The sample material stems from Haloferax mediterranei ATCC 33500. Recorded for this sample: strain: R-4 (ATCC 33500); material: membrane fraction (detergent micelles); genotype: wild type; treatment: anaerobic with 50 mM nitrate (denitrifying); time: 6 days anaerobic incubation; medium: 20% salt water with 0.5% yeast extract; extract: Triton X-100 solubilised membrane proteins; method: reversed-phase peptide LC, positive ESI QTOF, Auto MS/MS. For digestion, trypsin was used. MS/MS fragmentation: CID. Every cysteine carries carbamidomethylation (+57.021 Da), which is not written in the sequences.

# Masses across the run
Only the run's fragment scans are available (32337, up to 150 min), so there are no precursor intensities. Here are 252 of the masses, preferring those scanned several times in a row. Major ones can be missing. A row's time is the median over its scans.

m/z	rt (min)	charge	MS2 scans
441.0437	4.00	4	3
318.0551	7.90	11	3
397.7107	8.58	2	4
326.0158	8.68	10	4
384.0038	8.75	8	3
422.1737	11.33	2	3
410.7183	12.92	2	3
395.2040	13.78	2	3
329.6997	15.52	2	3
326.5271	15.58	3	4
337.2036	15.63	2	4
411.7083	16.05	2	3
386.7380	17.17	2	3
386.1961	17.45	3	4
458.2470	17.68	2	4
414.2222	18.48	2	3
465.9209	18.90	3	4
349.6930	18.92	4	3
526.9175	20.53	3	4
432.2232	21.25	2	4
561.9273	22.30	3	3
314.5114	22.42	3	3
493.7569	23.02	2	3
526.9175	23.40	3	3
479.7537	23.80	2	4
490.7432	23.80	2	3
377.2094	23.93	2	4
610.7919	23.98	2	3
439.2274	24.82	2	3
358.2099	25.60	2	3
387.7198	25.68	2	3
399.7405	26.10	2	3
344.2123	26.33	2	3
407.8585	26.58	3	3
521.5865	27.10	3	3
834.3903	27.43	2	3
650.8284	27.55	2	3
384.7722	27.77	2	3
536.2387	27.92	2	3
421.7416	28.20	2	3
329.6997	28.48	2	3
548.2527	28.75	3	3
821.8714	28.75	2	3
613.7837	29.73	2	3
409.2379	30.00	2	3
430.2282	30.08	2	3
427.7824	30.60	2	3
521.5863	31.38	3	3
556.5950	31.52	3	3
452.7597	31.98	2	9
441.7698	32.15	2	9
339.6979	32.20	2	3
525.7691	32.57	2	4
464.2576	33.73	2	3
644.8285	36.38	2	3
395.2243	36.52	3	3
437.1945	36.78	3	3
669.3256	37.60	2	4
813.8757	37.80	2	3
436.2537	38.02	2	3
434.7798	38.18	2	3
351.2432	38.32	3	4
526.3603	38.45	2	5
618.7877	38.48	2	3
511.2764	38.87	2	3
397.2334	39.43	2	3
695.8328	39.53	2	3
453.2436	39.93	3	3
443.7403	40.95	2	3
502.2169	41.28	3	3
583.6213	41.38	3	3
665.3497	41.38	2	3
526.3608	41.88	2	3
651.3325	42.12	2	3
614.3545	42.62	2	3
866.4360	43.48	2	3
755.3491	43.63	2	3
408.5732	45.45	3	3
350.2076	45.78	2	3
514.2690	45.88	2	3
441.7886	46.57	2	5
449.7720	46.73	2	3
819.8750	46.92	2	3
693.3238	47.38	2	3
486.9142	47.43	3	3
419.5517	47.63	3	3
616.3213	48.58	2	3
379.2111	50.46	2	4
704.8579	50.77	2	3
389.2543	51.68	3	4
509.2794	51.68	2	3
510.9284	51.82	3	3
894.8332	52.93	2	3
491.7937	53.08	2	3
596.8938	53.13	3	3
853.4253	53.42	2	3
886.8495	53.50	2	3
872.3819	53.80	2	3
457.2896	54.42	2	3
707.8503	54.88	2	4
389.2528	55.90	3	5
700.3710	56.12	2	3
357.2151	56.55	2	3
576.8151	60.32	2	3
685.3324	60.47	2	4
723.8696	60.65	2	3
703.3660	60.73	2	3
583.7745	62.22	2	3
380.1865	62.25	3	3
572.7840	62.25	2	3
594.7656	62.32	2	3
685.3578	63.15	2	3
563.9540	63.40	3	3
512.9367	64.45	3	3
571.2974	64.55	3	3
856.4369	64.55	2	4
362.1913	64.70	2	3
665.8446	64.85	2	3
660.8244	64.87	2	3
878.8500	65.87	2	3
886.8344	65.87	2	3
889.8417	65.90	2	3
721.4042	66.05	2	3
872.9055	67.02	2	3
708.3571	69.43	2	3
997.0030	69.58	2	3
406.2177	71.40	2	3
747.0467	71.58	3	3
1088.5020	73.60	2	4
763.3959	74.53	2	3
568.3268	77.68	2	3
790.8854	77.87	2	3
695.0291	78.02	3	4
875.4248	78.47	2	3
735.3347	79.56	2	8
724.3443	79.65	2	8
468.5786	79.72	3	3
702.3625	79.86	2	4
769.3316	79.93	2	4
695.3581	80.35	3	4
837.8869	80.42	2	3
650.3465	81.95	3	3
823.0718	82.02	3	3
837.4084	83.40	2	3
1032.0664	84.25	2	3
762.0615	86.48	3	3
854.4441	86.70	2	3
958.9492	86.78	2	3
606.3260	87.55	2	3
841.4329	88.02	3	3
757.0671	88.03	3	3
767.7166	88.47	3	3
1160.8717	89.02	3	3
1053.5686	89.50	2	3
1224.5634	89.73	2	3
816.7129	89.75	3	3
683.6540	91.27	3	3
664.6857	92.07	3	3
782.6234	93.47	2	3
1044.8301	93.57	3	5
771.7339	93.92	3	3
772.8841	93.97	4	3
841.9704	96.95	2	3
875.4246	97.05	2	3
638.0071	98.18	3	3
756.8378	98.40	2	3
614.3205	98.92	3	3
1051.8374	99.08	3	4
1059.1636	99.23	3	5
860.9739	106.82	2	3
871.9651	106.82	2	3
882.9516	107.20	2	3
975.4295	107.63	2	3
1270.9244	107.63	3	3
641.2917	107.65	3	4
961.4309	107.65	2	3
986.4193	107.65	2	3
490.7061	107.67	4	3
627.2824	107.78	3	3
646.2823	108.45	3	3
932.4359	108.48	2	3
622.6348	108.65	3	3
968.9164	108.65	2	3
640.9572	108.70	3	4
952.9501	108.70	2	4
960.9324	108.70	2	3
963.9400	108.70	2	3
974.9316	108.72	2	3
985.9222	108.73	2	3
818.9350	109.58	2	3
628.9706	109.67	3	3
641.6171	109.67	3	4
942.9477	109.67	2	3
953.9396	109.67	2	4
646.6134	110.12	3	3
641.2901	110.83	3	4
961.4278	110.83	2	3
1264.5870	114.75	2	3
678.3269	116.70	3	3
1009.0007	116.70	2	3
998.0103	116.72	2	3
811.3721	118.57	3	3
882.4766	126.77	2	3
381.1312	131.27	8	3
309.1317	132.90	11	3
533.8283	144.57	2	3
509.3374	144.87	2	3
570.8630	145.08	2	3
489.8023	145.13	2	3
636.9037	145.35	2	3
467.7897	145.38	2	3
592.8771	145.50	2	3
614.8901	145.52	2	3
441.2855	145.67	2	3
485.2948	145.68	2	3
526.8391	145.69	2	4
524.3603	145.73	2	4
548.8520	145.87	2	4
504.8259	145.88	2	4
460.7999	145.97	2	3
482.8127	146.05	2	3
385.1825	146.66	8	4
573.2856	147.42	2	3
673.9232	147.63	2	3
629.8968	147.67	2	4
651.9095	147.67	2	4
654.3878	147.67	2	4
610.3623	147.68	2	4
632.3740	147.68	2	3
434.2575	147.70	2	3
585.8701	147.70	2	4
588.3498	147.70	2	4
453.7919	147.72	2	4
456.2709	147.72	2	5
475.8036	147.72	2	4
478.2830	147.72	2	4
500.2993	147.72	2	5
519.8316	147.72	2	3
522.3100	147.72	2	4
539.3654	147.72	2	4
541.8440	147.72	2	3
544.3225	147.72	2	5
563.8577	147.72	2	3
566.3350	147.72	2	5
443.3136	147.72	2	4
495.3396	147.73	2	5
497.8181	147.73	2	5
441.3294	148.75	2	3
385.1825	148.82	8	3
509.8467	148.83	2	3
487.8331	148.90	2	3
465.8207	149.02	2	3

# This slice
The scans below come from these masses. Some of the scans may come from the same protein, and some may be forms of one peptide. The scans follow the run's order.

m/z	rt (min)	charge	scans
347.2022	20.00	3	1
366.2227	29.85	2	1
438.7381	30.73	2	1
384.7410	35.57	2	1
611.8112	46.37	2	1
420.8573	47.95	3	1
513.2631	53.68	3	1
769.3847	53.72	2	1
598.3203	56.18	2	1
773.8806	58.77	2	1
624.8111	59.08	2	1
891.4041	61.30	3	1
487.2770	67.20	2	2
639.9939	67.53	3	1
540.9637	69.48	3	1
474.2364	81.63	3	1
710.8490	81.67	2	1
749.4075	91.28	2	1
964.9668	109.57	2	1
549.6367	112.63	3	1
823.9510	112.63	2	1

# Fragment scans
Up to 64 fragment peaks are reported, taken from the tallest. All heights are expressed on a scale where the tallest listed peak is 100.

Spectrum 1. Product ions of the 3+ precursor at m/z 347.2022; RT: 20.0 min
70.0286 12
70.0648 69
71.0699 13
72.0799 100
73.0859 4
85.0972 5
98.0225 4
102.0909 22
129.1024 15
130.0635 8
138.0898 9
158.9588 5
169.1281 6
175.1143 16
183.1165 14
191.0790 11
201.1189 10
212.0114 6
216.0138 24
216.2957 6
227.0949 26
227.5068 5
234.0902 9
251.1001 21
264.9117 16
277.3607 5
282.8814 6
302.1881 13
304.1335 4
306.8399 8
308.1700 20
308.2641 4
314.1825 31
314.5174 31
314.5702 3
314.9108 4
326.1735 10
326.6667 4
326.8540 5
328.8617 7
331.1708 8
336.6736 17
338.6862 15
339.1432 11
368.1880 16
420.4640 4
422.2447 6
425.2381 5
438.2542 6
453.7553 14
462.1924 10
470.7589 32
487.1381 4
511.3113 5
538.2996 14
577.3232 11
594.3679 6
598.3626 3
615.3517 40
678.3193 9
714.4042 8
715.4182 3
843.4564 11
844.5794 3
Ranked matches:
1. VPEVPTNKR [85%]
2. something else [15%]
Annotation:
70.0286 12 none
70.0648 69 immonium P
71.0699 13 none
72.0799 100 immonium V
73.0859 4 none
85.0972 5 none
98.0225 4 none
102.0909 22 none
129.1024 15 none
130.0635 8 none
138.0898 9 none
158.9588 5 none
169.1281 6 none
175.1143 16 none
183.1165 14 none
191.0790 11 none
201.1189 10 none
212.0114 6 none
216.0138 24 none
216.2957 6 none
227.0949 26 none
227.5068 5 none
234.0902 9 none
251.1001 21 none
264.9117 16 none
277.3607 5 none
282.8814 6 none
302.1881 13 none
304.1335 4 none
306.8399 8 none
308.1700 20 none
308.2641 4 none
314.1825 31 none
314.5174 31 none
314.5702 3 none
314.9108 4 none
326.1735 10 b3
326.6667 4 none
326.8540 5 none
328.8617 7 none
331.1708 8 none
336.6736 17 none
338.6862 15 none
339.1432 11 none
368.1880 16 none
420.4640 4 none
422.2447 6 y7++
425.2381 5 b4
438.2542 6 none
453.7553 14 none
462.1924 10 none
470.7589 32 y8++
487.1381 4 none
511.3113 5 none
538.2996 14 none
577.3232 11 none
594.3679 6 none
598.3626 3 none
615.3517 40 y5
678.3193 9 none
714.4042 8 none
715.4182 3 none
843.4564 11 y7
844.5794 3 none

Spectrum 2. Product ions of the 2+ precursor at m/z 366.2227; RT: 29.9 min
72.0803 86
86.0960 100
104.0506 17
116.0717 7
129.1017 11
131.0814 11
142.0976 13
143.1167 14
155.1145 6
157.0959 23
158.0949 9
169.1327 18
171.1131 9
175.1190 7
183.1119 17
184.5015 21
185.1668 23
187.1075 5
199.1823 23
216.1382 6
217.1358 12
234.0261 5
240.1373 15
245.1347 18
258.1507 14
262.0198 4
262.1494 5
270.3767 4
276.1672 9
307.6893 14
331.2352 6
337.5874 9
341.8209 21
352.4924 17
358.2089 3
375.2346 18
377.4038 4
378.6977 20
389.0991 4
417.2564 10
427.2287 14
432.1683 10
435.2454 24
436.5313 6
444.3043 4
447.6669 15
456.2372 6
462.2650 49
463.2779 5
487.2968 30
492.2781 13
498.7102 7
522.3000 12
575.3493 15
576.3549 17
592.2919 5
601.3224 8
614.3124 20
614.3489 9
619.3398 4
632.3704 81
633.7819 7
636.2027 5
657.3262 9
Ranked matches:
1. VGLSVTR [99%]
Annotation:
72.0803 86 immonium V
86.0960 100 immonium L/I
104.0506 17 none
116.0717 7 none
129.1017 11 a2
131.0814 11 none
142.0976 13 none
143.1167 14 int GL-CO
155.1145 6 none
157.0959 23 b2
158.0949 9 y1-NH3
169.1327 18 none
171.1131 9 int GL
175.1190 7 y1
183.1119 17 none
184.5015 21 none
185.1668 23 none
187.1075 5 int SV
199.1823 23 none
216.1382 6 none
217.1358 12 none
234.0261 5 none
240.1373 15 none
245.1347 18 none
258.1507 14 none
262.0198 4 none
262.1494 5 none
270.3767 4 none
276.1672 9 y2
307.6893 14 none
331.2352 6 none
337.5874 9 none
341.8209 21 none
352.4924 17 none
358.2089 3 y3-NH3
375.2346 18 y3
377.4038 4 none
378.6977 20 none
389.0991 4 none
417.2564 10 none
427.2287 14 none
432.1683 10 none
435.2454 24 none
436.5313 6 none
444.3043 4 none
447.6669 15 none
456.2372 6 none
462.2650 49 y4
463.2779 5 none
487.2968 30 none
492.2781 13 none
498.7102 7 none
522.3000 12 none
575.3493 15 y5
576.3549 17 none
592.2919 5 none
601.3224 8 none
614.3124 20 none
614.3489 9 none
619.3398 4 none
632.3704 81 y6
633.7819 7 none
636.2027 5 none
657.3262 9 none

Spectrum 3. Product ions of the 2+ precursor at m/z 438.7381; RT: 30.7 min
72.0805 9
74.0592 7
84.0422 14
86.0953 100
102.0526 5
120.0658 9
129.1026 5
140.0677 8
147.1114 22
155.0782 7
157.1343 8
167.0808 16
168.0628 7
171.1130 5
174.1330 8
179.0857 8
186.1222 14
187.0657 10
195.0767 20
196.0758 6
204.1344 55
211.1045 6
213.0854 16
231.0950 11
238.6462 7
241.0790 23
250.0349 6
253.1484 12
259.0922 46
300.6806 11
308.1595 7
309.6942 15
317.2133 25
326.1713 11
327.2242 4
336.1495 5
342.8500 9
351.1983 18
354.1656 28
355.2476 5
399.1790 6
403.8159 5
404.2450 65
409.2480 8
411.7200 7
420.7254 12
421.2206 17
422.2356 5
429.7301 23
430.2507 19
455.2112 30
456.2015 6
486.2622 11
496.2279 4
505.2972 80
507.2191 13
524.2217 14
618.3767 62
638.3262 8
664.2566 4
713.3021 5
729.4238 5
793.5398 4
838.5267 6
Ranked matches:
1. EELTSLGK [99%]
Annotation:
72.0805 9 none
74.0592 7 immonium T
84.0422 14 none
86.0953 100 immonium L/I
102.0526 5 a1
120.0658 9 none
129.1026 5 y1-H2O
140.0677 8 none
147.1114 22 y1
155.0782 7 none
157.1343 8 none
167.0808 16 none
168.0628 7 none
171.1130 5 int LG
174.1330 8 none
179.0857 8 none
186.1222 14 y2-H2O
187.0657 10 none
195.0767 20 none
196.0758 6 none
204.1344 55 y2
211.1045 6 none
213.0854 16 none
231.0950 11 a2
238.6462 7 none
241.0790 23 b2-H2O
250.0349 6 none
253.1484 12 y5++
259.0922 46 b2
300.6806 11 none
308.1595 7 none
309.6942 15 y6++
317.2133 25 y3
326.1713 11 none
327.2242 4 none
336.1495 5 none
342.8500 9 none
351.1983 18 none
354.1656 28 b3-H2O
355.2476 5 none
399.1790 6 none
403.8159 5 none
404.2450 65 y4
409.2480 8 none
411.7200 7 none
420.7254 12 none
421.2206 17 none
422.2356 5 none
429.7301 23 p-H2O++
430.2507 19 none
455.2112 30 b4-H2O
456.2015 6 none
486.2622 11 none
496.2279 4 none
505.2972 80 y5
507.2191 13 none
524.2217 14 none
618.3767 62 y6
638.3262 8 none
664.2566 4 none
713.3021 5 none
729.4238 5 y7-H2O
793.5398 4 none
838.5267 6 none

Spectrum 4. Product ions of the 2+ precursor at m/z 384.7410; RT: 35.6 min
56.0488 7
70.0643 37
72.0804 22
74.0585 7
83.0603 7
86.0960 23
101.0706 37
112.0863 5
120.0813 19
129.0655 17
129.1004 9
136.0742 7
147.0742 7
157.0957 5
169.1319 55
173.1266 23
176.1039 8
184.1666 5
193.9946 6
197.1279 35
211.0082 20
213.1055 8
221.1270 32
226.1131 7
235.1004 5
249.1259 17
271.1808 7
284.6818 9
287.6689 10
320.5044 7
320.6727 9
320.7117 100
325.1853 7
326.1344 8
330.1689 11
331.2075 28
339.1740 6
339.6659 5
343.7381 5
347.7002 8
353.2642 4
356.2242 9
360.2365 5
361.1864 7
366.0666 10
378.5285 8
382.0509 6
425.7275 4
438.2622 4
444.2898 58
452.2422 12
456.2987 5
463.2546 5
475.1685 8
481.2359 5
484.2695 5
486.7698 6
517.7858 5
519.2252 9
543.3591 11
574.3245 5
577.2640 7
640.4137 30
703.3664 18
Ranked matches:
1. GAPVLGVR [99%]
Annotation:
56.0488 7 none
70.0643 37 immonium P
72.0804 22 immonium V
74.0585 7 none
83.0603 7 none
86.0960 23 immonium L/I
101.0706 37 a2
112.0863 5 immonium R-NH3
120.0813 19 none
129.0655 17 b2
129.1004 9 int GV-CO
136.0742 7 none
147.0742 7 none
157.0957 5 int GV
169.1319 55 int PV-CO
173.1266 23 none
176.1039 8 none
184.1666 5 none
193.9946 6 none
197.1279 35 int PV
211.0082 20 none
213.1055 8 none
221.1270 32 none
226.1131 7 none
235.1004 5 none
249.1259 17 none
271.1808 7 none
284.6818 9 none
287.6689 10 none
320.5044 7 none
320.6727 9 none
320.7117 100 y6++
325.1853 7 b4
326.1344 8 none
330.1689 11 none
331.2075 28 y3
339.1740 6 none
339.6659 5 none
343.7381 5 none
347.7002 8 none
353.2642 4 none
356.2242 9 y7++
360.2365 5 none
361.1864 7 none
366.0666 10 none
378.5285 8 none
382.0509 6 none
425.7275 4 none
438.2622 4 none
444.2898 58 y4
452.2422 12 none
456.2987 5 none
463.2546 5 none
475.1685 8 none
481.2359 5 none
484.2695 5 none
486.7698 6 none
517.7858 5 none
519.2252 9 none
543.3591 11 y5
574.3245 5 none
577.2640 7 none
640.4137 30 y6
703.3664 18 none

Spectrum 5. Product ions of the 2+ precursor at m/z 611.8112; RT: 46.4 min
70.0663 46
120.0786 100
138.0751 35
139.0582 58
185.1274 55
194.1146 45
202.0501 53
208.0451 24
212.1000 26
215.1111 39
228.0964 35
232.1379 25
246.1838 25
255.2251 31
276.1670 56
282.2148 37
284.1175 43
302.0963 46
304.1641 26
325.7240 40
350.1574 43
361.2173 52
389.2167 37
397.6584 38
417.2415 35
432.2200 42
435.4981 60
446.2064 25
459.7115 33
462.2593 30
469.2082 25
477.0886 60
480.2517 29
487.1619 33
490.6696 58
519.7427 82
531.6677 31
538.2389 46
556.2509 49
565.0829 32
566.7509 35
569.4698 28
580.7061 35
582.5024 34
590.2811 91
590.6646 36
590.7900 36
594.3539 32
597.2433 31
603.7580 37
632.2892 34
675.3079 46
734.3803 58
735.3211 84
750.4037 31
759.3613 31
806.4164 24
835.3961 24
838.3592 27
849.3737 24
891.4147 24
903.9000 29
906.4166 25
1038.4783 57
Ranked matches:
1. LAFGVSDTEAGR [90%]
Annotation:
70.0663 46 none
120.0786 100 immonium F
138.0751 35 none
139.0582 58 none
185.1274 55 b2
194.1146 45 none
202.0501 53 none
208.0451 24 none
212.1000 26 none
215.1111 39 y2-NH3
228.0964 35 none
232.1379 25 y2
246.1838 25 none
255.2251 31 none
276.1670 56 none
282.2148 37 none
284.1175 43 none
302.0963 46 none
304.1641 26 int FGV
325.7240 40 none
350.1574 43 none
361.2173 52 none
389.2167 37 b4
397.6584 38 none
417.2415 35 none
432.2200 42 y4
435.4981 60 none
446.2064 25 y9++
459.7115 33 none
462.2593 30 none
469.2082 25 none
477.0886 60 none
480.2517 29 none
487.1619 33 none
490.6696 58 none
519.7427 82 y10++
531.6677 31 none
538.2389 46 none
556.2509 49 none
565.0829 32 none
566.7509 35 none
569.4698 28 none
580.7061 35 none
582.5024 34 none
590.2811 91 none
590.6646 36 none
590.7900 36 none
594.3539 32 none
597.2433 31 none
603.7580 37 none
632.2892 34 none
675.3079 46 none
734.3803 58 none
735.3211 84 y7
750.4037 31 none
759.3613 31 none
806.4164 24 none
835.3961 24 none
838.3592 27 none
849.3737 24 none
891.4147 24 y9
903.9000 29 none
906.4166 25 none
1038.4783 57 y10

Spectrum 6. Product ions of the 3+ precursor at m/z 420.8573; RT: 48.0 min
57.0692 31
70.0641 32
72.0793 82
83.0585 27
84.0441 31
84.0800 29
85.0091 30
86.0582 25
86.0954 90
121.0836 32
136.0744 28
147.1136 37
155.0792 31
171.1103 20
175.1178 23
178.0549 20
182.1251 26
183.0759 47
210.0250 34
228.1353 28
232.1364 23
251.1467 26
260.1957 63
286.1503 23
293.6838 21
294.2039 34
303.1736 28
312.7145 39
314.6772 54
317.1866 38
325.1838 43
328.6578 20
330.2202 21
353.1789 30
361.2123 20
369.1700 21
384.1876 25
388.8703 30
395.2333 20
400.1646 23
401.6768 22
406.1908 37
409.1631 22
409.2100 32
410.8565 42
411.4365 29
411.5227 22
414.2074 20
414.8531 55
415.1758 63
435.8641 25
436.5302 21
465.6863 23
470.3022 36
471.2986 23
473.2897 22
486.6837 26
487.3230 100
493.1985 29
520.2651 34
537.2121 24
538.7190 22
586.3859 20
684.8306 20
Ranked matches:
1. LAFGVSDTEAGR with a calcium ion in place of two protons (+37.947 Da) (unlocalised) [25%]
2. something else [75%]
Annotation:
57.0692 31 none
70.0641 32 none
72.0793 82 immonium V
83.0585 27 none
84.0441 31 immonium E-H2O
84.0800 29 none
85.0091 30 none
86.0582 25 none
86.0954 90 immonium L/I
121.0836 32 none
136.0744 28 none
147.1136 37 none
155.0792 31 none
171.1103 20 none
175.1178 23 y1
178.0549 20 none
182.1251 26 none
183.0759 47 none
210.0250 34 none
228.1353 28 none
232.1364 23 y2
251.1467 26 none
260.1957 63 none
286.1503 23 y3-NH3
293.6838 21 none
294.2039 34 none
303.1736 28 y3
312.7145 39 none
314.6772 54 none
317.1866 38 none
325.1838 43 none
328.6578 20 none
330.2202 21 none
353.1789 30 none
361.2123 20 none
369.1700 21 none
384.1876 25 none
388.8703 30 none
395.2333 20 none
400.1646 23 none
401.6768 22 none
406.1908 37 none
409.1631 22 none
409.2100 32 none
410.8565 42 none
411.4365 29 none
411.5227 22 none
414.2074 20 y4-H2O
414.8531 55 p-H2O+++
415.1758 63 p-NH3+++
435.8641 25 none
436.5302 21 none
465.6863 23 none
470.3022 36 none
471.2986 23 none
473.2897 22 none
486.6837 26 none
487.3230 100 none
493.1985 29 none
520.2651 34 none
537.2121 24 none
538.7190 22 y10++
586.3859 20 none
684.8306 20 none

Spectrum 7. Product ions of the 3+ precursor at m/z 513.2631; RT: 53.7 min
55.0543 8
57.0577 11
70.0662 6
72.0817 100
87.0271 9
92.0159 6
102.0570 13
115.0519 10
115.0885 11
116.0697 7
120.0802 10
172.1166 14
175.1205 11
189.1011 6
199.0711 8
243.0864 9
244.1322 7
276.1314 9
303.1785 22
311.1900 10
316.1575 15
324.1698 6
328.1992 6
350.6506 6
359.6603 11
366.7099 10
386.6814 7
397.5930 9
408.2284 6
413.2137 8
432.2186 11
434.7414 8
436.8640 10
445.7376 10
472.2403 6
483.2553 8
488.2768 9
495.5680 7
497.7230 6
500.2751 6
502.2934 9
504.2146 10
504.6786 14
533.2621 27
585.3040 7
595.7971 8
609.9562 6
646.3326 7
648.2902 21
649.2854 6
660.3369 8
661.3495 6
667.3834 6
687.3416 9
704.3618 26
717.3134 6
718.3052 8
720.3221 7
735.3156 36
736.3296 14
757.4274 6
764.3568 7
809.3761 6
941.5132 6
Ranked matches:
1. GSK(+43.01)LAFGVSDTEAGR [45%]
2. (+43.01)-GSKLAFGVSDTEAGR [40%]
3. something else [15%]
Annotation (top candidate):
55.0543 8 none
57.0577 11 none
70.0662 6 none
72.0817 100 immonium V
87.0271 9 none
92.0159 6 none
102.0570 13 none
115.0519 10 none
115.0885 11 none
116.0697 7 none
120.0802 10 immonium F
172.1166 14 none
175.1205 11 y1
189.1011 6 none
199.0711 8 none
243.0864 9 none
244.1322 7 none
276.1314 9 int AFG
303.1785 22 y3
311.1900 10 none
316.1575 15 b3
324.1698 6 none
328.1992 6 none
350.6506 6 none
359.6603 11 y7-NH3++
366.7099 10 none
386.6814 7 none
397.5930 9 none
408.2284 6 none
413.2137 8 none
432.2186 11 y4
434.7414 8 none
436.8640 10 none
445.7376 10 b9++
472.2403 6 none
483.2553 8 b5-NH3
488.2768 9 none
495.5680 7 none
497.7230 6 none
500.2751 6 b5
502.2934 9 none
504.2146 10 none
504.6786 14 none
533.2621 27 y5
585.3040 7 none
595.7971 8 none
609.9562 6 none
646.3326 7 none
648.2902 21 y6
649.2854 6 none
660.3369 8 none
661.3495 6 none
667.3834 6 none
687.3416 9 b7-NH3
704.3618 26 b7
717.3134 6 y7-H2O
718.3052 8 y7-NH3
720.3221 7 none
735.3156 36 y7
736.3296 14 none
757.4274 6 none
764.3568 7 none
809.3761 6 none
941.5132 6 none

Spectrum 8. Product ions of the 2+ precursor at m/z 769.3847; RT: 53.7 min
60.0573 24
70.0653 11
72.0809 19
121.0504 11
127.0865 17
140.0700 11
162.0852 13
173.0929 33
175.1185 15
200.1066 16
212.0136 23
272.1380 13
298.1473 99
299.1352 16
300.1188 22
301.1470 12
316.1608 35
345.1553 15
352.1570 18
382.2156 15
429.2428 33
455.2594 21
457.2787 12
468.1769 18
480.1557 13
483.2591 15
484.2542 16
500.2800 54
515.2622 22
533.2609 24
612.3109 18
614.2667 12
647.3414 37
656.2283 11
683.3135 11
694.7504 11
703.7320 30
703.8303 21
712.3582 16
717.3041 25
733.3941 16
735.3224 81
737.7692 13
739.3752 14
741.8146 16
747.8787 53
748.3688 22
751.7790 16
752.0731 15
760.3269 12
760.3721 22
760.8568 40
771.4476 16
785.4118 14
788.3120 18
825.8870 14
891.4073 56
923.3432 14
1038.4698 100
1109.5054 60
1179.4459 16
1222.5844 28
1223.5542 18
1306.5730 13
Against scan 5, the neutral mass is about 315.15 Da heavier. The peaks in common include that scan's y7, y9 and y10. Shifted by that mass: that scan's b2 to 500.2800 (b5 here).
Ranked matches:
1. (+43.01)-GSKLAFGVSDTEAGR [55%]
2. GSK(+43.01)LAFGVSDTEAGR [35%]
Annotation (top candidate):
60.0573 24 none
70.0653 11 none
72.0809 19 immonium V
121.0504 11 none
127.0865 17 none
140.0700 11 none
162.0852 13 none
173.0929 33 none
175.1185 15 y1
200.1066 16 none
212.0136 23 none
272.1380 13 none
298.1473 99 b3-H2O
299.1352 16 b3-NH3
300.1188 22 none
301.1470 12 none
316.1608 35 b3
345.1553 15 none
352.1570 18 none
382.2156 15 none
429.2428 33 b4
455.2594 21 none
457.2787 12 none
468.1769 18 none
480.1557 13 none
483.2591 15 b5-NH3
484.2542 16 none
500.2800 54 b5
515.2622 22 y5-H2O
533.2609 24 y5
612.3109 18 none
614.2667 12 none
647.3414 37 b6
656.2283 11 none
683.3135 11 none
694.7504 11 none
703.7320 30 none
703.8303 21 none
712.3582 16 none
717.3041 25 y7-H2O
733.3941 16 none
735.3224 81 y7
737.7692 13 none
739.3752 14 none
741.8146 16 none
747.8787 53 none
748.3688 22 none
751.7790 16 none
752.0731 15 none
760.3269 12 none
760.3721 22 p-H2O++
760.8568 40 p-NH3++
771.4476 16 none
785.4118 14 b8-H2O
788.3120 18 none
825.8870 14 none
891.4073 56 y9
923.3432 14 none
1038.4698 100 y10
1109.5054 60 y11
1179.4459 16 none
1222.5844 28 y12
1223.5542 18 none
1306.5730 13 none

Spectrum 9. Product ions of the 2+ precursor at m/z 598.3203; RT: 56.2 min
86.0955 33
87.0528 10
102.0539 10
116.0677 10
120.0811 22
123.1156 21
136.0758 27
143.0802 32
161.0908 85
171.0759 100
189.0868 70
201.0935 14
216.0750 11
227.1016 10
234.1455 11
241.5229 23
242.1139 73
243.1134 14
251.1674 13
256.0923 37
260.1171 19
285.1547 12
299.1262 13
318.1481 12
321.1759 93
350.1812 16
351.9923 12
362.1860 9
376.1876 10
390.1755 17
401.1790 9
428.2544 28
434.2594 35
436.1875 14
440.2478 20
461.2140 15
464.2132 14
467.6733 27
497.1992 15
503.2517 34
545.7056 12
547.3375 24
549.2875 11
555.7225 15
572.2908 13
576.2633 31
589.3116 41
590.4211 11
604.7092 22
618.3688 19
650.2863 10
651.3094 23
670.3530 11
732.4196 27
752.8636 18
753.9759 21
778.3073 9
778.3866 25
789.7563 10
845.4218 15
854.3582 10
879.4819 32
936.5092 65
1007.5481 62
Ranked matches:
1. STAGFNALISSK [99%]
Annotation:
86.0955 33 immonium L/I
87.0528 10 none
102.0539 10 none
116.0677 10 none
120.0811 22 immonium F
123.1156 21 none
136.0758 27 none
143.0802 32 none
161.0908 85 a2
171.0759 100 b2-H2O
189.0868 70 b2
201.0935 14 none
216.0750 11 none
227.1016 10 none
234.1455 11 y2
241.5229 23 none
242.1139 73 b3-H2O
243.1134 14 none
251.1674 13 none
256.0923 37 none
260.1171 19 none
285.1547 12 none
299.1262 13 none
318.1481 12 none
321.1759 93 y3
350.1812 16 none
351.9923 12 none
362.1860 9 none
376.1876 10 none
390.1755 17 int AGFN
401.1790 9 none
428.2544 28 none
434.2594 35 y4
436.1875 14 none
440.2478 20 y8++
461.2140 15 none
464.2132 14 b5
467.6733 27 none
497.1992 15 none
503.2517 34 none
545.7056 12 none
547.3375 24 y5
549.2875 11 none
555.7225 15 none
572.2908 13 none
576.2633 31 none
589.3116 41 p-H2O++
590.4211 11 none
604.7092 22 none
618.3688 19 none
650.2863 10 none
651.3094 23 none
670.3530 11 none
732.4196 27 y7
752.8636 18 none
753.9759 21 none
778.3073 9 none
778.3866 25 none
789.7563 10 none
845.4218 15 none
854.3582 10 none
879.4819 32 y8
936.5092 65 y9
1007.5481 62 y10

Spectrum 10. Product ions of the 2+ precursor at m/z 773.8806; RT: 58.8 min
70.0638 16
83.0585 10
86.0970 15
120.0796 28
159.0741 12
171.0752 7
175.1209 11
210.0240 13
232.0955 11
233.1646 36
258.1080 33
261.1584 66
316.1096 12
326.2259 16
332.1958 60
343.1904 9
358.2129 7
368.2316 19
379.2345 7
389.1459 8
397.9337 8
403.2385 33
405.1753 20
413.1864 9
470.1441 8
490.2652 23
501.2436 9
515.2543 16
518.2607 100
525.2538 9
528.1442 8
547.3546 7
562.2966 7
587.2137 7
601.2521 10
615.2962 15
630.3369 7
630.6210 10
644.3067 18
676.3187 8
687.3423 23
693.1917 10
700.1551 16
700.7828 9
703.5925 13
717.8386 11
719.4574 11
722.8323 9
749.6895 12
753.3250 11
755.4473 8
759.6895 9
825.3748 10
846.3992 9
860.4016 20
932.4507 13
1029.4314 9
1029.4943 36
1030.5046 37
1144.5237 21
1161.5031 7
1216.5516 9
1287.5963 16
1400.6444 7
Ranked matches:
1. LFAADPSGTPQEWK [99%]
Annotation:
70.0638 16 immonium P
83.0585 10 none
86.0970 15 immonium L/I
120.0796 28 immonium F
159.0741 12 int GT
171.0752 7 none
175.1209 11 none
210.0240 13 none
232.0955 11 none
233.1646 36 a2
258.1080 33 int QE
261.1584 66 b2
316.1096 12 none
326.2259 16 none
332.1958 60 b3
343.1904 9 none
358.2129 7 none
368.2316 19 none
379.2345 7 none
389.1459 8 none
397.9337 8 none
403.2385 33 b4
405.1753 20 int FAAD
413.1864 9 none
470.1441 8 none
490.2652 23 a5
501.2436 9 none
515.2543 16 y9++
518.2607 100 b5
525.2538 9 none
528.1442 8 none
547.3546 7 none
562.2966 7 none
587.2137 7 none
601.2521 10 none
615.2962 15 none
630.3369 7 none
630.6210 10 none
644.3067 18 none
676.3187 8 none
687.3423 23 y5
693.1917 10 none
700.1551 16 none
700.7828 9 none
703.5925 13 none
717.8386 11 none
719.4574 11 none
722.8323 9 none
749.6895 12 none
753.3250 11 none
755.4473 8 none
759.6895 9 none
825.3748 10 none
846.3992 9 none
860.4016 20 b9
932.4507 13 y8
1029.4314 9 none
1029.4943 36 y9
1030.5046 37 y9 isotope
1144.5237 21 y10
1161.5031 7 none
1216.5516 9 none
1287.5963 16 none
1400.6444 7 b13

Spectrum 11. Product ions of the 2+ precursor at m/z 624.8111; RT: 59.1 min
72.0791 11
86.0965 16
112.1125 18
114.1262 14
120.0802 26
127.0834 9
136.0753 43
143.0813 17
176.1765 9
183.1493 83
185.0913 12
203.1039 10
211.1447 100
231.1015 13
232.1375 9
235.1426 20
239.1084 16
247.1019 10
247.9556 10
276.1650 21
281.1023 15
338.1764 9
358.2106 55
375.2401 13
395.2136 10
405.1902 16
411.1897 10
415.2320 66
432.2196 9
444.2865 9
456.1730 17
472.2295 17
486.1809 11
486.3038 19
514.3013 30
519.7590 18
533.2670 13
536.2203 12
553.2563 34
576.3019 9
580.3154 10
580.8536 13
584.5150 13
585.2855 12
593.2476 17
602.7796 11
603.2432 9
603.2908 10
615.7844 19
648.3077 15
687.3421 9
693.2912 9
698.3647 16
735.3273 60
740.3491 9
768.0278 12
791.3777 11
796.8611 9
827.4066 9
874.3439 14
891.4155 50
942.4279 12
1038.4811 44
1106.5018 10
Relative to scan 5, this peptide measures about 26.00 Da heavier. The peaks in common include scan 5's y2, y4, y7, y9 and y10.
Ranked matches:
1. (+26.02)-LAFGVSDTEAGR [90%]
Annotation:
72.0791 11 immonium V
86.0965 16 immonium L/I
112.1125 18 a1
114.1262 14 none
120.0802 26 immonium F
127.0834 9 none
136.0753 43 none
143.0813 17 none
176.1765 9 none
183.1493 83 a2
185.0913 12 none
203.1039 10 none
211.1447 100 b2
231.1015 13 none
232.1375 9 y2
235.1426 20 none
239.1084 16 none
247.1019 10 none
247.9556 10 none
276.1650 21 none
281.1023 15 none
338.1764 9 none
358.2106 55 b3
375.2401 13 none
395.2136 10 none
405.1902 16 none
411.1897 10 none
415.2320 66 b4
432.2196 9 y4
444.2865 9 none
456.1730 17 none
472.2295 17 none
486.1809 11 none
486.3038 19 a5
514.3013 30 b5
519.7590 18 none
533.2670 13 y5
536.2203 12 none
553.2563 34 none
576.3019 9 none
580.3154 10 none
580.8536 13 none
584.5150 13 none
585.2855 12 none
593.2476 17 none
602.7796 11 none
603.2432 9 none
603.2908 10 none
615.7844 19 none
648.3077 15 none
687.3421 9 none
693.2912 9 none
698.3647 16 none
735.3273 60 y7
740.3491 9 none
768.0278 12 none
791.3777 11 none
796.8611 9 none
827.4066 9 none
874.3439 14 none
891.4155 50 y9
942.4279 12 none
1038.4811 44 y10
1106.5018 10 none

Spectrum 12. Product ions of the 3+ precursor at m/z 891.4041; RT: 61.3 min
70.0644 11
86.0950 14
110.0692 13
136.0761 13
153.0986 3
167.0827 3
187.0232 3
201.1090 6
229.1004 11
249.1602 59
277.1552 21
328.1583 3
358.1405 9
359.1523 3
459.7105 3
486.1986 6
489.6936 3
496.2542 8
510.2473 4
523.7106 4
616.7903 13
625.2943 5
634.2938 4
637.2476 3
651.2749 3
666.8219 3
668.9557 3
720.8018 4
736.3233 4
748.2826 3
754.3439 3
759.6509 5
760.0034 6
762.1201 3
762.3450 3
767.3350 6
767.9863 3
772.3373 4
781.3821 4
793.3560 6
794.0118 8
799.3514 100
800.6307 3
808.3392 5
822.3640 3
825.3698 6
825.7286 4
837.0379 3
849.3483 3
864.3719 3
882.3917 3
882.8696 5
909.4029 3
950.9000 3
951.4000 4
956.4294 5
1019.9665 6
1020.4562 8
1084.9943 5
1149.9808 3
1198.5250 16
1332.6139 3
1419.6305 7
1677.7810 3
Ranked matches:
1. YIPMEQFDTQSTPDTHGVEPAHAT [99%]
Annotation:
70.0644 11 immonium P
86.0950 14 immonium L/I
110.0692 13 immonium H
136.0761 13 immonium Y
153.0986 3 none
167.0827 3 none
187.0232 3 none
201.1090 6 none
229.1004 11 int PM
249.1602 59 a2
277.1552 21 b2
328.1583 3 y3
358.1405 9 int PME
359.1523 3 none
459.7105 3 none
486.1986 6 int PMEQ
489.6936 3 none
496.2542 8 y5
510.2473 4 y10++
523.7106 4 none
616.7903 13 none
625.2943 5 y6
634.2938 4 b5
637.2476 3 none
651.2749 3 none
666.8219 3 y13++
668.9557 3 none
720.8018 4 none
736.3233 4 none
748.2826 3 none
754.3439 3 none
759.6509 5 none
760.0034 6 none
762.1201 3 none
762.3450 3 b6
767.3350 6 none
767.9863 3 none
772.3373 4 none
781.3821 4 y8
793.3560 6 none
794.0118 8 none
799.3514 100 y22+++
800.6307 3 none
808.3392 5 none
822.3640 3 none
825.3698 6 none
825.7286 4 none
837.0379 3 none
849.3483 3 none
864.3719 3 none
882.3917 3 y17++
882.8696 5 none
909.4029 3 b7
950.9000 3 none
951.4000 4 none
956.4294 5 none
1019.9665 6 y19++
1020.4562 8 none
1084.9943 5 none
1149.9808 3 y21++
1198.5250 16 y22++
1332.6139 3 y13
1419.6305 7 y14
1677.7810 3 none

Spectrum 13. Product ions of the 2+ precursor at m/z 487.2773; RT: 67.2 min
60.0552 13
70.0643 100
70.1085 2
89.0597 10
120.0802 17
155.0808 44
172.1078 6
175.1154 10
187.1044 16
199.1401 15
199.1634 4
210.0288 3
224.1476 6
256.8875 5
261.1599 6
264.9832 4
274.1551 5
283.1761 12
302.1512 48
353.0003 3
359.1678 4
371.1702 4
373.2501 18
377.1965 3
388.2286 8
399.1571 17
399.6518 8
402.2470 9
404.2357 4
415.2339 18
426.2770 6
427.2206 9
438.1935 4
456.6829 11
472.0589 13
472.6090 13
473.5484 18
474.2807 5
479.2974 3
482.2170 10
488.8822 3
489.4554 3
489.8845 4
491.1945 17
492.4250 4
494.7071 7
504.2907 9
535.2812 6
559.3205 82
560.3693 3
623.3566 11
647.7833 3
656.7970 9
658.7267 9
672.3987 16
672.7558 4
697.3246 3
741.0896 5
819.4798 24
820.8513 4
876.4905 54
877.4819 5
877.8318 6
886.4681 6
Ranked matches:
1. PGFLADVVR [98%]
Annotation:
60.0552 13 none
70.0643 100 immonium P
70.1085 2 none
89.0597 10 none
120.0802 17 immonium F
155.0808 44 b2
172.1078 6 none
175.1154 10 none
187.1044 16 none
199.1401 15 none
199.1634 4 none
210.0288 3 none
224.1476 6 none
256.8875 5 none
261.1599 6 int FL
264.9832 4 none
274.1551 5 a3
283.1761 12 none
302.1512 48 b3
353.0003 3 none
359.1678 4 none
371.1702 4 none
373.2501 18 y3
377.1965 3 none
388.2286 8 none
399.1571 17 none
399.6518 8 none
402.2470 9 none
404.2357 4 none
415.2339 18 b4
426.2770 6 none
427.2206 9 none
438.1935 4 none
456.6829 11 none
472.0589 13 none
472.6090 13 none
473.5484 18 none
474.2807 5 none
479.2974 3 none
482.2170 10 none
488.8822 3 none
489.4554 3 none
489.8845 4 none
491.1945 17 none
492.4250 4 none
494.7071 7 none
504.2907 9 none
535.2812 6 none
559.3205 82 y5
560.3693 3 none
623.3566 11 none
647.7833 3 none
656.7970 9 none
658.7267 9 none
672.3987 16 y6
672.7558 4 none
697.3246 3 none
741.0896 5 none
819.4798 24 y7
820.8513 4 none
876.4905 54 y8
877.4819 5 none
877.8318 6 none
886.4681 6 none

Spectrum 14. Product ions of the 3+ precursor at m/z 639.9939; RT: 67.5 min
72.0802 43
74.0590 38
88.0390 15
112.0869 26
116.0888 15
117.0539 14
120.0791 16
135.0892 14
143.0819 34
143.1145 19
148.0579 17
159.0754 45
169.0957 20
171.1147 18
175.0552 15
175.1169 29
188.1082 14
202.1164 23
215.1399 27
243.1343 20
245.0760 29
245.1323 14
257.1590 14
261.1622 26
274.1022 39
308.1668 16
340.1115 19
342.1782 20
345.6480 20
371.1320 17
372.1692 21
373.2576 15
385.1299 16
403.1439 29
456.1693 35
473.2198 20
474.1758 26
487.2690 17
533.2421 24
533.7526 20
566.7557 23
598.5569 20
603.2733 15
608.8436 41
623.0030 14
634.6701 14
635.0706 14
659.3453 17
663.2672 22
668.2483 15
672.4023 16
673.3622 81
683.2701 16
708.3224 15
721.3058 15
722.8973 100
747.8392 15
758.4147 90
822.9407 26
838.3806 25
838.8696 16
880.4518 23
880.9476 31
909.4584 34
Ranked matches:
1. TGDEAVESRPGFLADVVR [99%]
Annotation:
72.0802 43 immonium V
74.0590 38 a1
88.0390 15 immonium D
112.0869 26 immonium R-NH3
116.0888 15 none
117.0539 14 none
120.0791 16 immonium F
135.0892 14 none
143.0819 34 none
143.1145 19 none
148.0579 17 none
159.0754 45 b2
169.0957 20 none
171.1147 18 none
175.0552 15 none
175.1169 29 y1
188.1082 14 none
202.1164 23 none
215.1399 27 none
243.1343 20 none
245.0760 29 int DE
245.1323 14 none
257.1590 14 y2-NH3
261.1622 26 none
274.1022 39 b3
308.1668 16 none
340.1115 19 none
342.1782 20 none
345.6480 20 none
371.1320 17 none
372.1692 21 none
373.2576 15 y3
385.1299 16 b4-H2O
403.1439 29 b4
456.1693 35 b5-H2O
473.2198 20 b9++
474.1758 26 b5
487.2690 17 y9++
533.2421 24 none
533.7526 20 none
566.7557 23 none
598.5569 20 none
603.2733 15 none
608.8436 41 y11++
623.0030 14 none
634.6701 14 none
635.0706 14 none
659.3453 17 none
663.2672 22 none
668.2483 15 none
672.4023 16 y6
673.3622 81 y12++
683.2701 16 none
708.3224 15 none
721.3058 15 none
722.8973 100 y13++
747.8392 15 none
758.4147 90 y14++
822.9407 26 y15++
838.3806 25 none
838.8696 16 none
880.4518 23 y16++
880.9476 31 y16++ isotope
909.4584 34 none

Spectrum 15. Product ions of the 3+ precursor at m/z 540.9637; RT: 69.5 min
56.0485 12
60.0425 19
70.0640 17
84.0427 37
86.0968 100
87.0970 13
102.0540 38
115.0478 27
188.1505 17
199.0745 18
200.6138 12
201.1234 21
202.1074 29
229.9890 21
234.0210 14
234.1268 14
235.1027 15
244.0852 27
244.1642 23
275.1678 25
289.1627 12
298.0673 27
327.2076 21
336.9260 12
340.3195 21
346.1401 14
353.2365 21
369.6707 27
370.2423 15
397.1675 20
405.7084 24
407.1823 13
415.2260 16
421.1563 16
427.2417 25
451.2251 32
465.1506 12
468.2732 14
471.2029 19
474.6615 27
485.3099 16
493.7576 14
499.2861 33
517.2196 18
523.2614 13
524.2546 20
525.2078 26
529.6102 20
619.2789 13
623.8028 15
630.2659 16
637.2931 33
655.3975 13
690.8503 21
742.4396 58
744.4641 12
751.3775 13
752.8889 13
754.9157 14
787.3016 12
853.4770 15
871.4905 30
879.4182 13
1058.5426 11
Ranked matches:
1. AHLEDALESGIQLPK [90%]
Annotation:
56.0485 12 none
60.0425 19 none
70.0640 17 immonium P
84.0427 37 immonium E-H2O
86.0968 100 immonium L/I
87.0970 13 none
102.0540 38 immonium E
115.0478 27 none
188.1505 17 none
199.0745 18 none
200.6138 12 none
201.1234 21 none
202.1074 29 none
229.9890 21 none
234.0210 14 none
234.1268 14 none
235.1027 15 none
244.0852 27 none
244.1642 23 y2
275.1678 25 none
289.1627 12 none
298.0673 27 none
327.2076 21 none
336.9260 12 none
340.3195 21 none
346.1401 14 none
353.2365 21 none
369.6707 27 none
370.2423 15 none
397.1675 20 none
405.7084 24 none
407.1823 13 none
415.2260 16 none
421.1563 16 none
427.2417 25 y8-H2O++
451.2251 32 b4
465.1506 12 none
468.2732 14 y4-NH3
471.2029 19 none
474.6615 27 none
485.3099 16 y4
493.7576 14 none
499.2861 33 none
517.2196 18 none
523.2614 13 none
524.2546 20 none
525.2078 26 none
529.6102 20 none
619.2789 13 b6-H2O
623.8028 15 b12-H2O++
630.2659 16 none
637.2931 33 b6
655.3975 13 none
690.8503 21 none
742.4396 58 y7
744.4641 12 none
751.3775 13 none
752.8889 13 none
754.9157 14 none
787.3016 12 none
853.4770 15 y8-H2O
871.4905 30 y8
879.4182 13 b8
1058.5426 11 none

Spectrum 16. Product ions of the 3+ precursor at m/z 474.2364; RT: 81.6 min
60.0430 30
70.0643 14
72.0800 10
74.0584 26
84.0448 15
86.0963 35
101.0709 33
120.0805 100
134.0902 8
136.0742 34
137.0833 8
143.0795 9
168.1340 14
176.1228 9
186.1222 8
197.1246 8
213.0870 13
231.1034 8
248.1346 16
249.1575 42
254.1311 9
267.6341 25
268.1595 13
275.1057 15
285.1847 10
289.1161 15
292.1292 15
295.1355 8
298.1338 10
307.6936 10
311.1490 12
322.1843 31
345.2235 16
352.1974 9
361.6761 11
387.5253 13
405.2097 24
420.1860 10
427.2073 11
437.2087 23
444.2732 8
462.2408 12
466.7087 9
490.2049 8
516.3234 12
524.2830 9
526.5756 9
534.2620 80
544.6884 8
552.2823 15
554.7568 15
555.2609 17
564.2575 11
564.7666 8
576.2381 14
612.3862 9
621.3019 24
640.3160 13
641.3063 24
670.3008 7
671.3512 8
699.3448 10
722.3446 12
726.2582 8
Ranked matches:
1. IYQFFTSPDFR [99%]
Annotation:
60.0430 30 immonium S
70.0643 14 immonium P
72.0800 10 none
74.0584 26 immonium T
84.0448 15 immonium Q-NH3
86.0963 35 immonium L/I
101.0709 33 immonium Q
120.0805 100 immonium F
134.0902 8 none
136.0742 34 immonium Y
137.0833 8 none
143.0795 9 none
168.1340 14 none
176.1228 9 none
186.1222 8 none
197.1246 8 none
213.0870 13 int PD
231.1034 8 none
248.1346 16 none
249.1575 42 a2
254.1311 9 none
267.6341 25 y4++
268.1595 13 none
275.1057 15 none
285.1847 10 none
289.1161 15 none
292.1292 15 int YQ
295.1355 8 none
298.1338 10 none
307.6936 10 none
311.1490 12 y5++
322.1843 31 y2
345.2235 16 none
352.1974 9 none
361.6761 11 y6++
387.5253 13 none
405.2097 24 b3
420.1860 10 y3-NH3
427.2073 11 none
437.2087 23 y3
444.2732 8 none
462.2408 12 none
466.7087 9 none
490.2049 8 none
516.3234 12 none
524.2830 9 a4
526.5756 9 none
534.2620 80 y4
544.6884 8 none
552.2823 15 b4
554.7568 15 none
555.2609 17 none
564.2575 11 y9-NH3++
564.7666 8 none
576.2381 14 none
612.3862 9 none
621.3019 24 y5
640.3160 13 none
641.3063 24 none
670.3008 7 none
671.3512 8 a5
699.3448 10 b5
722.3446 12 y6
726.2582 8 none

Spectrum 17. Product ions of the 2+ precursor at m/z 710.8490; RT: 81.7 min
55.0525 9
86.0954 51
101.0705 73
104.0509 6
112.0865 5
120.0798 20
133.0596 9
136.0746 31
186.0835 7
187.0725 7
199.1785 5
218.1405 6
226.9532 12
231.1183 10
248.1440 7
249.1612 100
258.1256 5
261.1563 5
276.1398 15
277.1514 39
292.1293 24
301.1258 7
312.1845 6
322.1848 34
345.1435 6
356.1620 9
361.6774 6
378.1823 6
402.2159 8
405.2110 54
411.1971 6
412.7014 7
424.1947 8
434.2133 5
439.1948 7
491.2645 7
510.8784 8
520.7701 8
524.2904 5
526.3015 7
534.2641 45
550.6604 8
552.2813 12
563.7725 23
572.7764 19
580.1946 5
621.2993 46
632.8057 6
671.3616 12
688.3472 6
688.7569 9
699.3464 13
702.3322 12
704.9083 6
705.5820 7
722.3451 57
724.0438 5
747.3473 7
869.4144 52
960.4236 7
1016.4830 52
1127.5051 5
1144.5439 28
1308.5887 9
The same neutral mass as scan 16, at another charge and at about the same time. The peaks in common include scan 16's b3, b4, b5, y2, y4, y5, y6 and y6++.
Ranked matches:
1. IYQFFTSPDFR [99%]
Annotation:
55.0525 9 none
86.0954 51 immonium L/I
101.0705 73 immonium Q
104.0509 6 none
112.0865 5 immonium R-NH3
120.0798 20 immonium F
133.0596 9 none
136.0746 31 immonium Y
186.0835 7 none
187.0725 7 none
199.1785 5 none
218.1405 6 none
226.9532 12 none
231.1183 10 none
248.1440 7 none
249.1612 100 a2
258.1256 5 none
261.1563 5 none
276.1398 15 none
277.1514 39 b2
292.1293 24 int YQ
301.1258 7 none
312.1845 6 none
322.1848 34 y2
345.1435 6 none
356.1620 9 none
361.6774 6 y6++
378.1823 6 none
402.2159 8 none
405.2110 54 b3
411.1971 6 none
412.7014 7 none
424.1947 8 none
434.2133 5 none
439.1948 7 int YQF
491.2645 7 none
510.8784 8 none
520.7701 8 none
524.2904 5 none
526.3015 7 none
534.2641 45 y4
550.6604 8 none
552.2813 12 b4
563.7725 23 y9-H2O++
572.7764 19 y9++
580.1946 5 none
621.2993 46 y5
632.8057 6 none
671.3616 12 none
688.3472 6 none
688.7569 9 none
699.3464 13 b5
702.3322 12 p-NH3++
704.9083 6 none
705.5820 7 none
722.3451 57 y6
724.0438 5 none
747.3473 7 none
869.4144 52 y7
960.4236 7 none
1016.4830 52 y8
1127.5051 5 y9-NH3
1144.5439 28 y9
1308.5887 9 none

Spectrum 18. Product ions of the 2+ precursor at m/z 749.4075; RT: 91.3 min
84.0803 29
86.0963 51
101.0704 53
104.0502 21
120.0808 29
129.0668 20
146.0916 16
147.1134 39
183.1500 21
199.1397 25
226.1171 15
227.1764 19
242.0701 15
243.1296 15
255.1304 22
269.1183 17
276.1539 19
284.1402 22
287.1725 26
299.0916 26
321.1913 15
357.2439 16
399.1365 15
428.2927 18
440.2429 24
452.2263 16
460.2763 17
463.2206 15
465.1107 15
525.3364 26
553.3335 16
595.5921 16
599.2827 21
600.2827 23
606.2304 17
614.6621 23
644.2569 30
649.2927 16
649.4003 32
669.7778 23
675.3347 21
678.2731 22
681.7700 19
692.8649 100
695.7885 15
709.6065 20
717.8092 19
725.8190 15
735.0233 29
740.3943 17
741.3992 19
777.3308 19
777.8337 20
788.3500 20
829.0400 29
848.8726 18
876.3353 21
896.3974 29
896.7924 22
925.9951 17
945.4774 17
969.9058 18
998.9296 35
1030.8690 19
Ranked matches:
1. LPQTLGEALDALEK [90%]
Annotation:
84.0803 29 immonium K-NH3
86.0963 51 immonium L/I
101.0704 53 immonium Q
104.0502 21 none
120.0808 29 none
129.0668 20 none
146.0916 16 none
147.1134 39 y1
183.1500 21 a2
199.1397 25 none
226.1171 15 none
227.1764 19 none
242.0701 15 none
243.1296 15 none
255.1304 22 none
269.1183 17 none
276.1539 19 y2
284.1402 22 none
287.1725 26 none
299.0916 26 none
321.1913 15 b3-H2O
357.2439 16 none
399.1365 15 none
428.2927 18 none
440.2429 24 b4
452.2263 16 none
460.2763 17 y4
463.2206 15 none
465.1107 15 none
525.3364 26 a5
553.3335 16 b5
595.5921 16 none
599.2827 21 none
600.2827 23 none
606.2304 17 none
614.6621 23 none
644.2569 30 none
649.2927 16 none
649.4003 32 none
669.7778 23 none
675.3347 21 none
678.2731 22 none
681.7700 19 none
692.8649 100 y13++
695.7885 15 none
709.6065 20 none
717.8092 19 none
725.8190 15 none
735.0233 29 none
740.3943 17 p-H2O++
741.3992 19 y7-H2O
777.3308 19 none
777.8337 20 none
788.3500 20 none
829.0400 29 none
848.8726 18 none
876.3353 21 none
896.3974 29 none
896.7924 22 none
925.9951 17 none
945.4774 17 y9
969.9058 18 none
998.9296 35 none
1030.8690 19 none

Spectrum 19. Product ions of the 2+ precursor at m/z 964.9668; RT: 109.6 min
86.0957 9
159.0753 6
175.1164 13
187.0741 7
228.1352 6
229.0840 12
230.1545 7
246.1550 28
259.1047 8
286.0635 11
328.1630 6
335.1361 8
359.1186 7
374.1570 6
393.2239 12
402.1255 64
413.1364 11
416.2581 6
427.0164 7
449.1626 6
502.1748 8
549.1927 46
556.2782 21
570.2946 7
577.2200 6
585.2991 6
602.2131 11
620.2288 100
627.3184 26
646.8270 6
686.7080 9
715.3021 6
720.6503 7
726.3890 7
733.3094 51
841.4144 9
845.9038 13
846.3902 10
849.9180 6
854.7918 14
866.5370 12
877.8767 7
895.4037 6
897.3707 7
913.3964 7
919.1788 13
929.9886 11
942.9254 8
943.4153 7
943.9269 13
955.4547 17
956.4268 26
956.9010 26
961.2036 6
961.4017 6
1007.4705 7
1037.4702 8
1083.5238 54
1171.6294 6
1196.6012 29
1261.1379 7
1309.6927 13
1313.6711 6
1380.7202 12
Ranked matches: no peptide assigned

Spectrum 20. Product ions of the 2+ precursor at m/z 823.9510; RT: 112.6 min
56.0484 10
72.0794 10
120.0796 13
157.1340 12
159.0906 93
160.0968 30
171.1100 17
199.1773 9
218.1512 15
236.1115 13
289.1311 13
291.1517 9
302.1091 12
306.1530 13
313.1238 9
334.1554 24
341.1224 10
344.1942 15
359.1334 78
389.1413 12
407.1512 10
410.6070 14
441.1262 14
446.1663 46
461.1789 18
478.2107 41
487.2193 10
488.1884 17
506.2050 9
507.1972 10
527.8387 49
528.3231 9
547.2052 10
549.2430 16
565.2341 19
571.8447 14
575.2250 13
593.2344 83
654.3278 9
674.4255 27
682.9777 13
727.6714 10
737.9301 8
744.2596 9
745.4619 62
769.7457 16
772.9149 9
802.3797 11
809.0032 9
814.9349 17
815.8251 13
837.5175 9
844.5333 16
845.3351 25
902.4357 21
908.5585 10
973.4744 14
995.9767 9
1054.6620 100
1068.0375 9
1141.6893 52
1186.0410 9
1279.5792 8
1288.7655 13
Ranked matches:
1. GDWFSPLVAPVFIAK [99%]
Annotation:
56.0484 10 none
72.0794 10 immonium V
120.0796 13 immonium F
157.1340 12 none
159.0906 93 immonium W
160.0968 30 none
171.1100 17 none
199.1773 9 none
218.1512 15 y2
236.1115 13 none
289.1311 13 none
291.1517 9 none
302.1091 12 none
306.1530 13 none
313.1238 9 none
334.1554 24 int WF
341.1224 10 b3-H2O
344.1942 15 int PVF
359.1334 78 b3
389.1413 12 none
407.1512 10 none
410.6070 14 none
441.1262 14 none
446.1663 46 none
461.1789 18 none
478.2107 41 a4
487.2193 10 none
488.1884 17 b4-H2O
506.2050 9 b4
507.1972 10 none
527.8387 49 y10++
528.3231 9 none
547.2052 10 none
549.2430 16 none
565.2341 19 none
571.8447 14 none
575.2250 13 b5-H2O
593.2344 83 b5
654.3278 9 none
674.4255 27 y6
682.9777 13 none
727.6714 10 none
737.9301 8 y13++
744.2596 9 none
745.4619 62 y7
769.7457 16 none
772.9149 9 none
802.3797 11 none
809.0032 9 none
814.9349 17 p-H2O++
815.8251 13 none
837.5175 9 none
844.5333 16 y8
845.3351 25 none
902.4357 21 b8
908.5585 10 none
973.4744 14 b9
995.9767 9 none
1054.6620 100 y10
1068.0375 9 none
1141.6893 52 y11
1186.0410 9 none
1279.5792 8 none
1288.7655 13 y12

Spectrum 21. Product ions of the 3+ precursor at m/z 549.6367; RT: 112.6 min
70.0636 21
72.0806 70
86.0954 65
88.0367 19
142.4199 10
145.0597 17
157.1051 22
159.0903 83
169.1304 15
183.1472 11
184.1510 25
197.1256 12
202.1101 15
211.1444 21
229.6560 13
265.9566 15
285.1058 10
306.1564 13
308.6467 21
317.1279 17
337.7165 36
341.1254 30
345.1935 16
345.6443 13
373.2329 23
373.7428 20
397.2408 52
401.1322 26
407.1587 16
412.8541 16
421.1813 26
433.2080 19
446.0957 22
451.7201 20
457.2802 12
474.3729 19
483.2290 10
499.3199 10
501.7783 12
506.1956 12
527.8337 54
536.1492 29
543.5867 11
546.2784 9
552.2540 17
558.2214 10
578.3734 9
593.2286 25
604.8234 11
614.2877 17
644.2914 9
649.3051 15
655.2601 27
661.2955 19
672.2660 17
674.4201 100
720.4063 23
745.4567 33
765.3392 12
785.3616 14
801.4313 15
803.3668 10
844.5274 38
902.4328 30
Same neutral mass as scan 20, in a different charge state and at about the same time. The peaks in common include scan 20's b4, b5, b8, y6, y7, y8 and y10++.
Ranked matches:
1. GDWFSPLVAPVFIAK [90%]
Annotation:
70.0636 21 immonium P
72.0806 70 immonium V
86.0954 65 immonium L/I
88.0367 19 none
142.4199 10 none
145.0597 17 a2
157.1051 22 none
159.0903 83 immonium W
169.1304 15 none
183.1472 11 int PL-CO
184.1510 25 none
197.1256 12 int PV
202.1101 15 none
211.1444 21 int PL
229.6560 13 none
265.9566 15 none
285.1058 10 none
306.1564 13 none
308.6467 21 none
317.1279 17 none
337.7165 36 y6++
341.1254 30 b3-H2O
345.1935 16 none
345.6443 13 none
373.2329 23 y7++
373.7428 20 none
397.2408 52 int SPLV
401.1322 26 none
407.1587 16 none
412.8541 16 none
421.1813 26 int WFS
433.2080 19 none
446.0957 22 none
451.7201 20 none
457.2802 12 int PVFI
474.3729 19 none
483.2290 10 none
499.3199 10 none
501.7783 12 none
506.1956 12 b4
527.8337 54 y10++
536.1492 29 none
543.5867 11 none
546.2784 9 none
552.2540 17 none
558.2214 10 none
578.3734 9 none
593.2286 25 b5
604.8234 11 none
614.2877 17 none
644.2914 9 none
649.3051 15 none
655.2601 27 none
661.2955 19 none
672.2660 17 b6-H2O
674.4201 100 y6
720.4063 23 none
745.4567 33 y7
765.3392 12 none
785.3616 14 b7-H2O
801.4313 15 none
803.3668 10 b7
844.5274 38 y8
902.4328 30 b8

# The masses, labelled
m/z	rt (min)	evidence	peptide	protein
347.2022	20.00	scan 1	VPEVPTNKR	glnA
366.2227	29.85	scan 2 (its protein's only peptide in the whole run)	VGLSVTR	Peptidase (I3R0Z5) (rests on one peptide)
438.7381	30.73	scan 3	EELTSLGK	moz
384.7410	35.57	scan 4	GAPVLGVR	psmA
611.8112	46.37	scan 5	LAFGVSDTEAGR	moz
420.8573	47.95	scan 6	LAFGVSDTEAGR with a calcium ion in place of two protons (+37.947 Da) (unlocalised) (only a guess)	moz, if the peptide is right
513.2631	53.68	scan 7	GSK(+43.01)LAFGVSDTEAGR (site uncertain)	moz
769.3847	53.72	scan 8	(+43.01)-GSKLAFGVSDTEAGR (site uncertain)	moz
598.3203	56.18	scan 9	STAGFNALISSK	nce1
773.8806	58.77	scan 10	LFAADPSGTPQEWK	psmA
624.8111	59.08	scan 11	(+26.02)-LAFGVSDTEAGR	moz
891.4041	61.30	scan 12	YIPMEQFDTQSTPDTHGVEPAHAT	moz
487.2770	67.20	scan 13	PGFLADVVR	nce1
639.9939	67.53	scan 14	TGDEAVESRPGFLADVVR	nce1
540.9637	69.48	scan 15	AHLEDALESGIQLPK	glnA
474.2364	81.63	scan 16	IYQFFTSPDFR	moz
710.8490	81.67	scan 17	IYQFFTSPDFR	moz
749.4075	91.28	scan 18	LPQTLGEALDALEK	glnA
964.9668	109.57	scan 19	unknown	-
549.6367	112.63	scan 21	GDWFSPLVAPVFIAK	moz
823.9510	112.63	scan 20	GDWFSPLVAPVFIAK	moz

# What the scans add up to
- Scans 1, 15 and 18: 3 peptides of Glutamate--ammonia ligase (glnA, I3R582). These scans cover residues 37-51, 320-328 and 390-403 of its 446 residues.
- Scans 3, 5, 7, 8, 11, 12, 16, 17, 20 and 21: 6 peptides of Molybdopterin oxidoreductase (moz, I3R6P0). These scans cover residues 120-130, 163-177, 213-227, 254-261 and 413-436 of its 449 residues. Scan 6 may belong here too.
- Scans 4 and 10: 2 peptides of Proteasome subunit alpha (psmA, I3R8M7). These scans cover residues 35-42 and 149-162 of its 244 residues.
- Scans 9, 13 and 14: 3 peptides of Na+/Ca2+-exchanging protein (nce1, I3R2D7). These scans cover residues 139-156 and 294-305 of its 450 residues.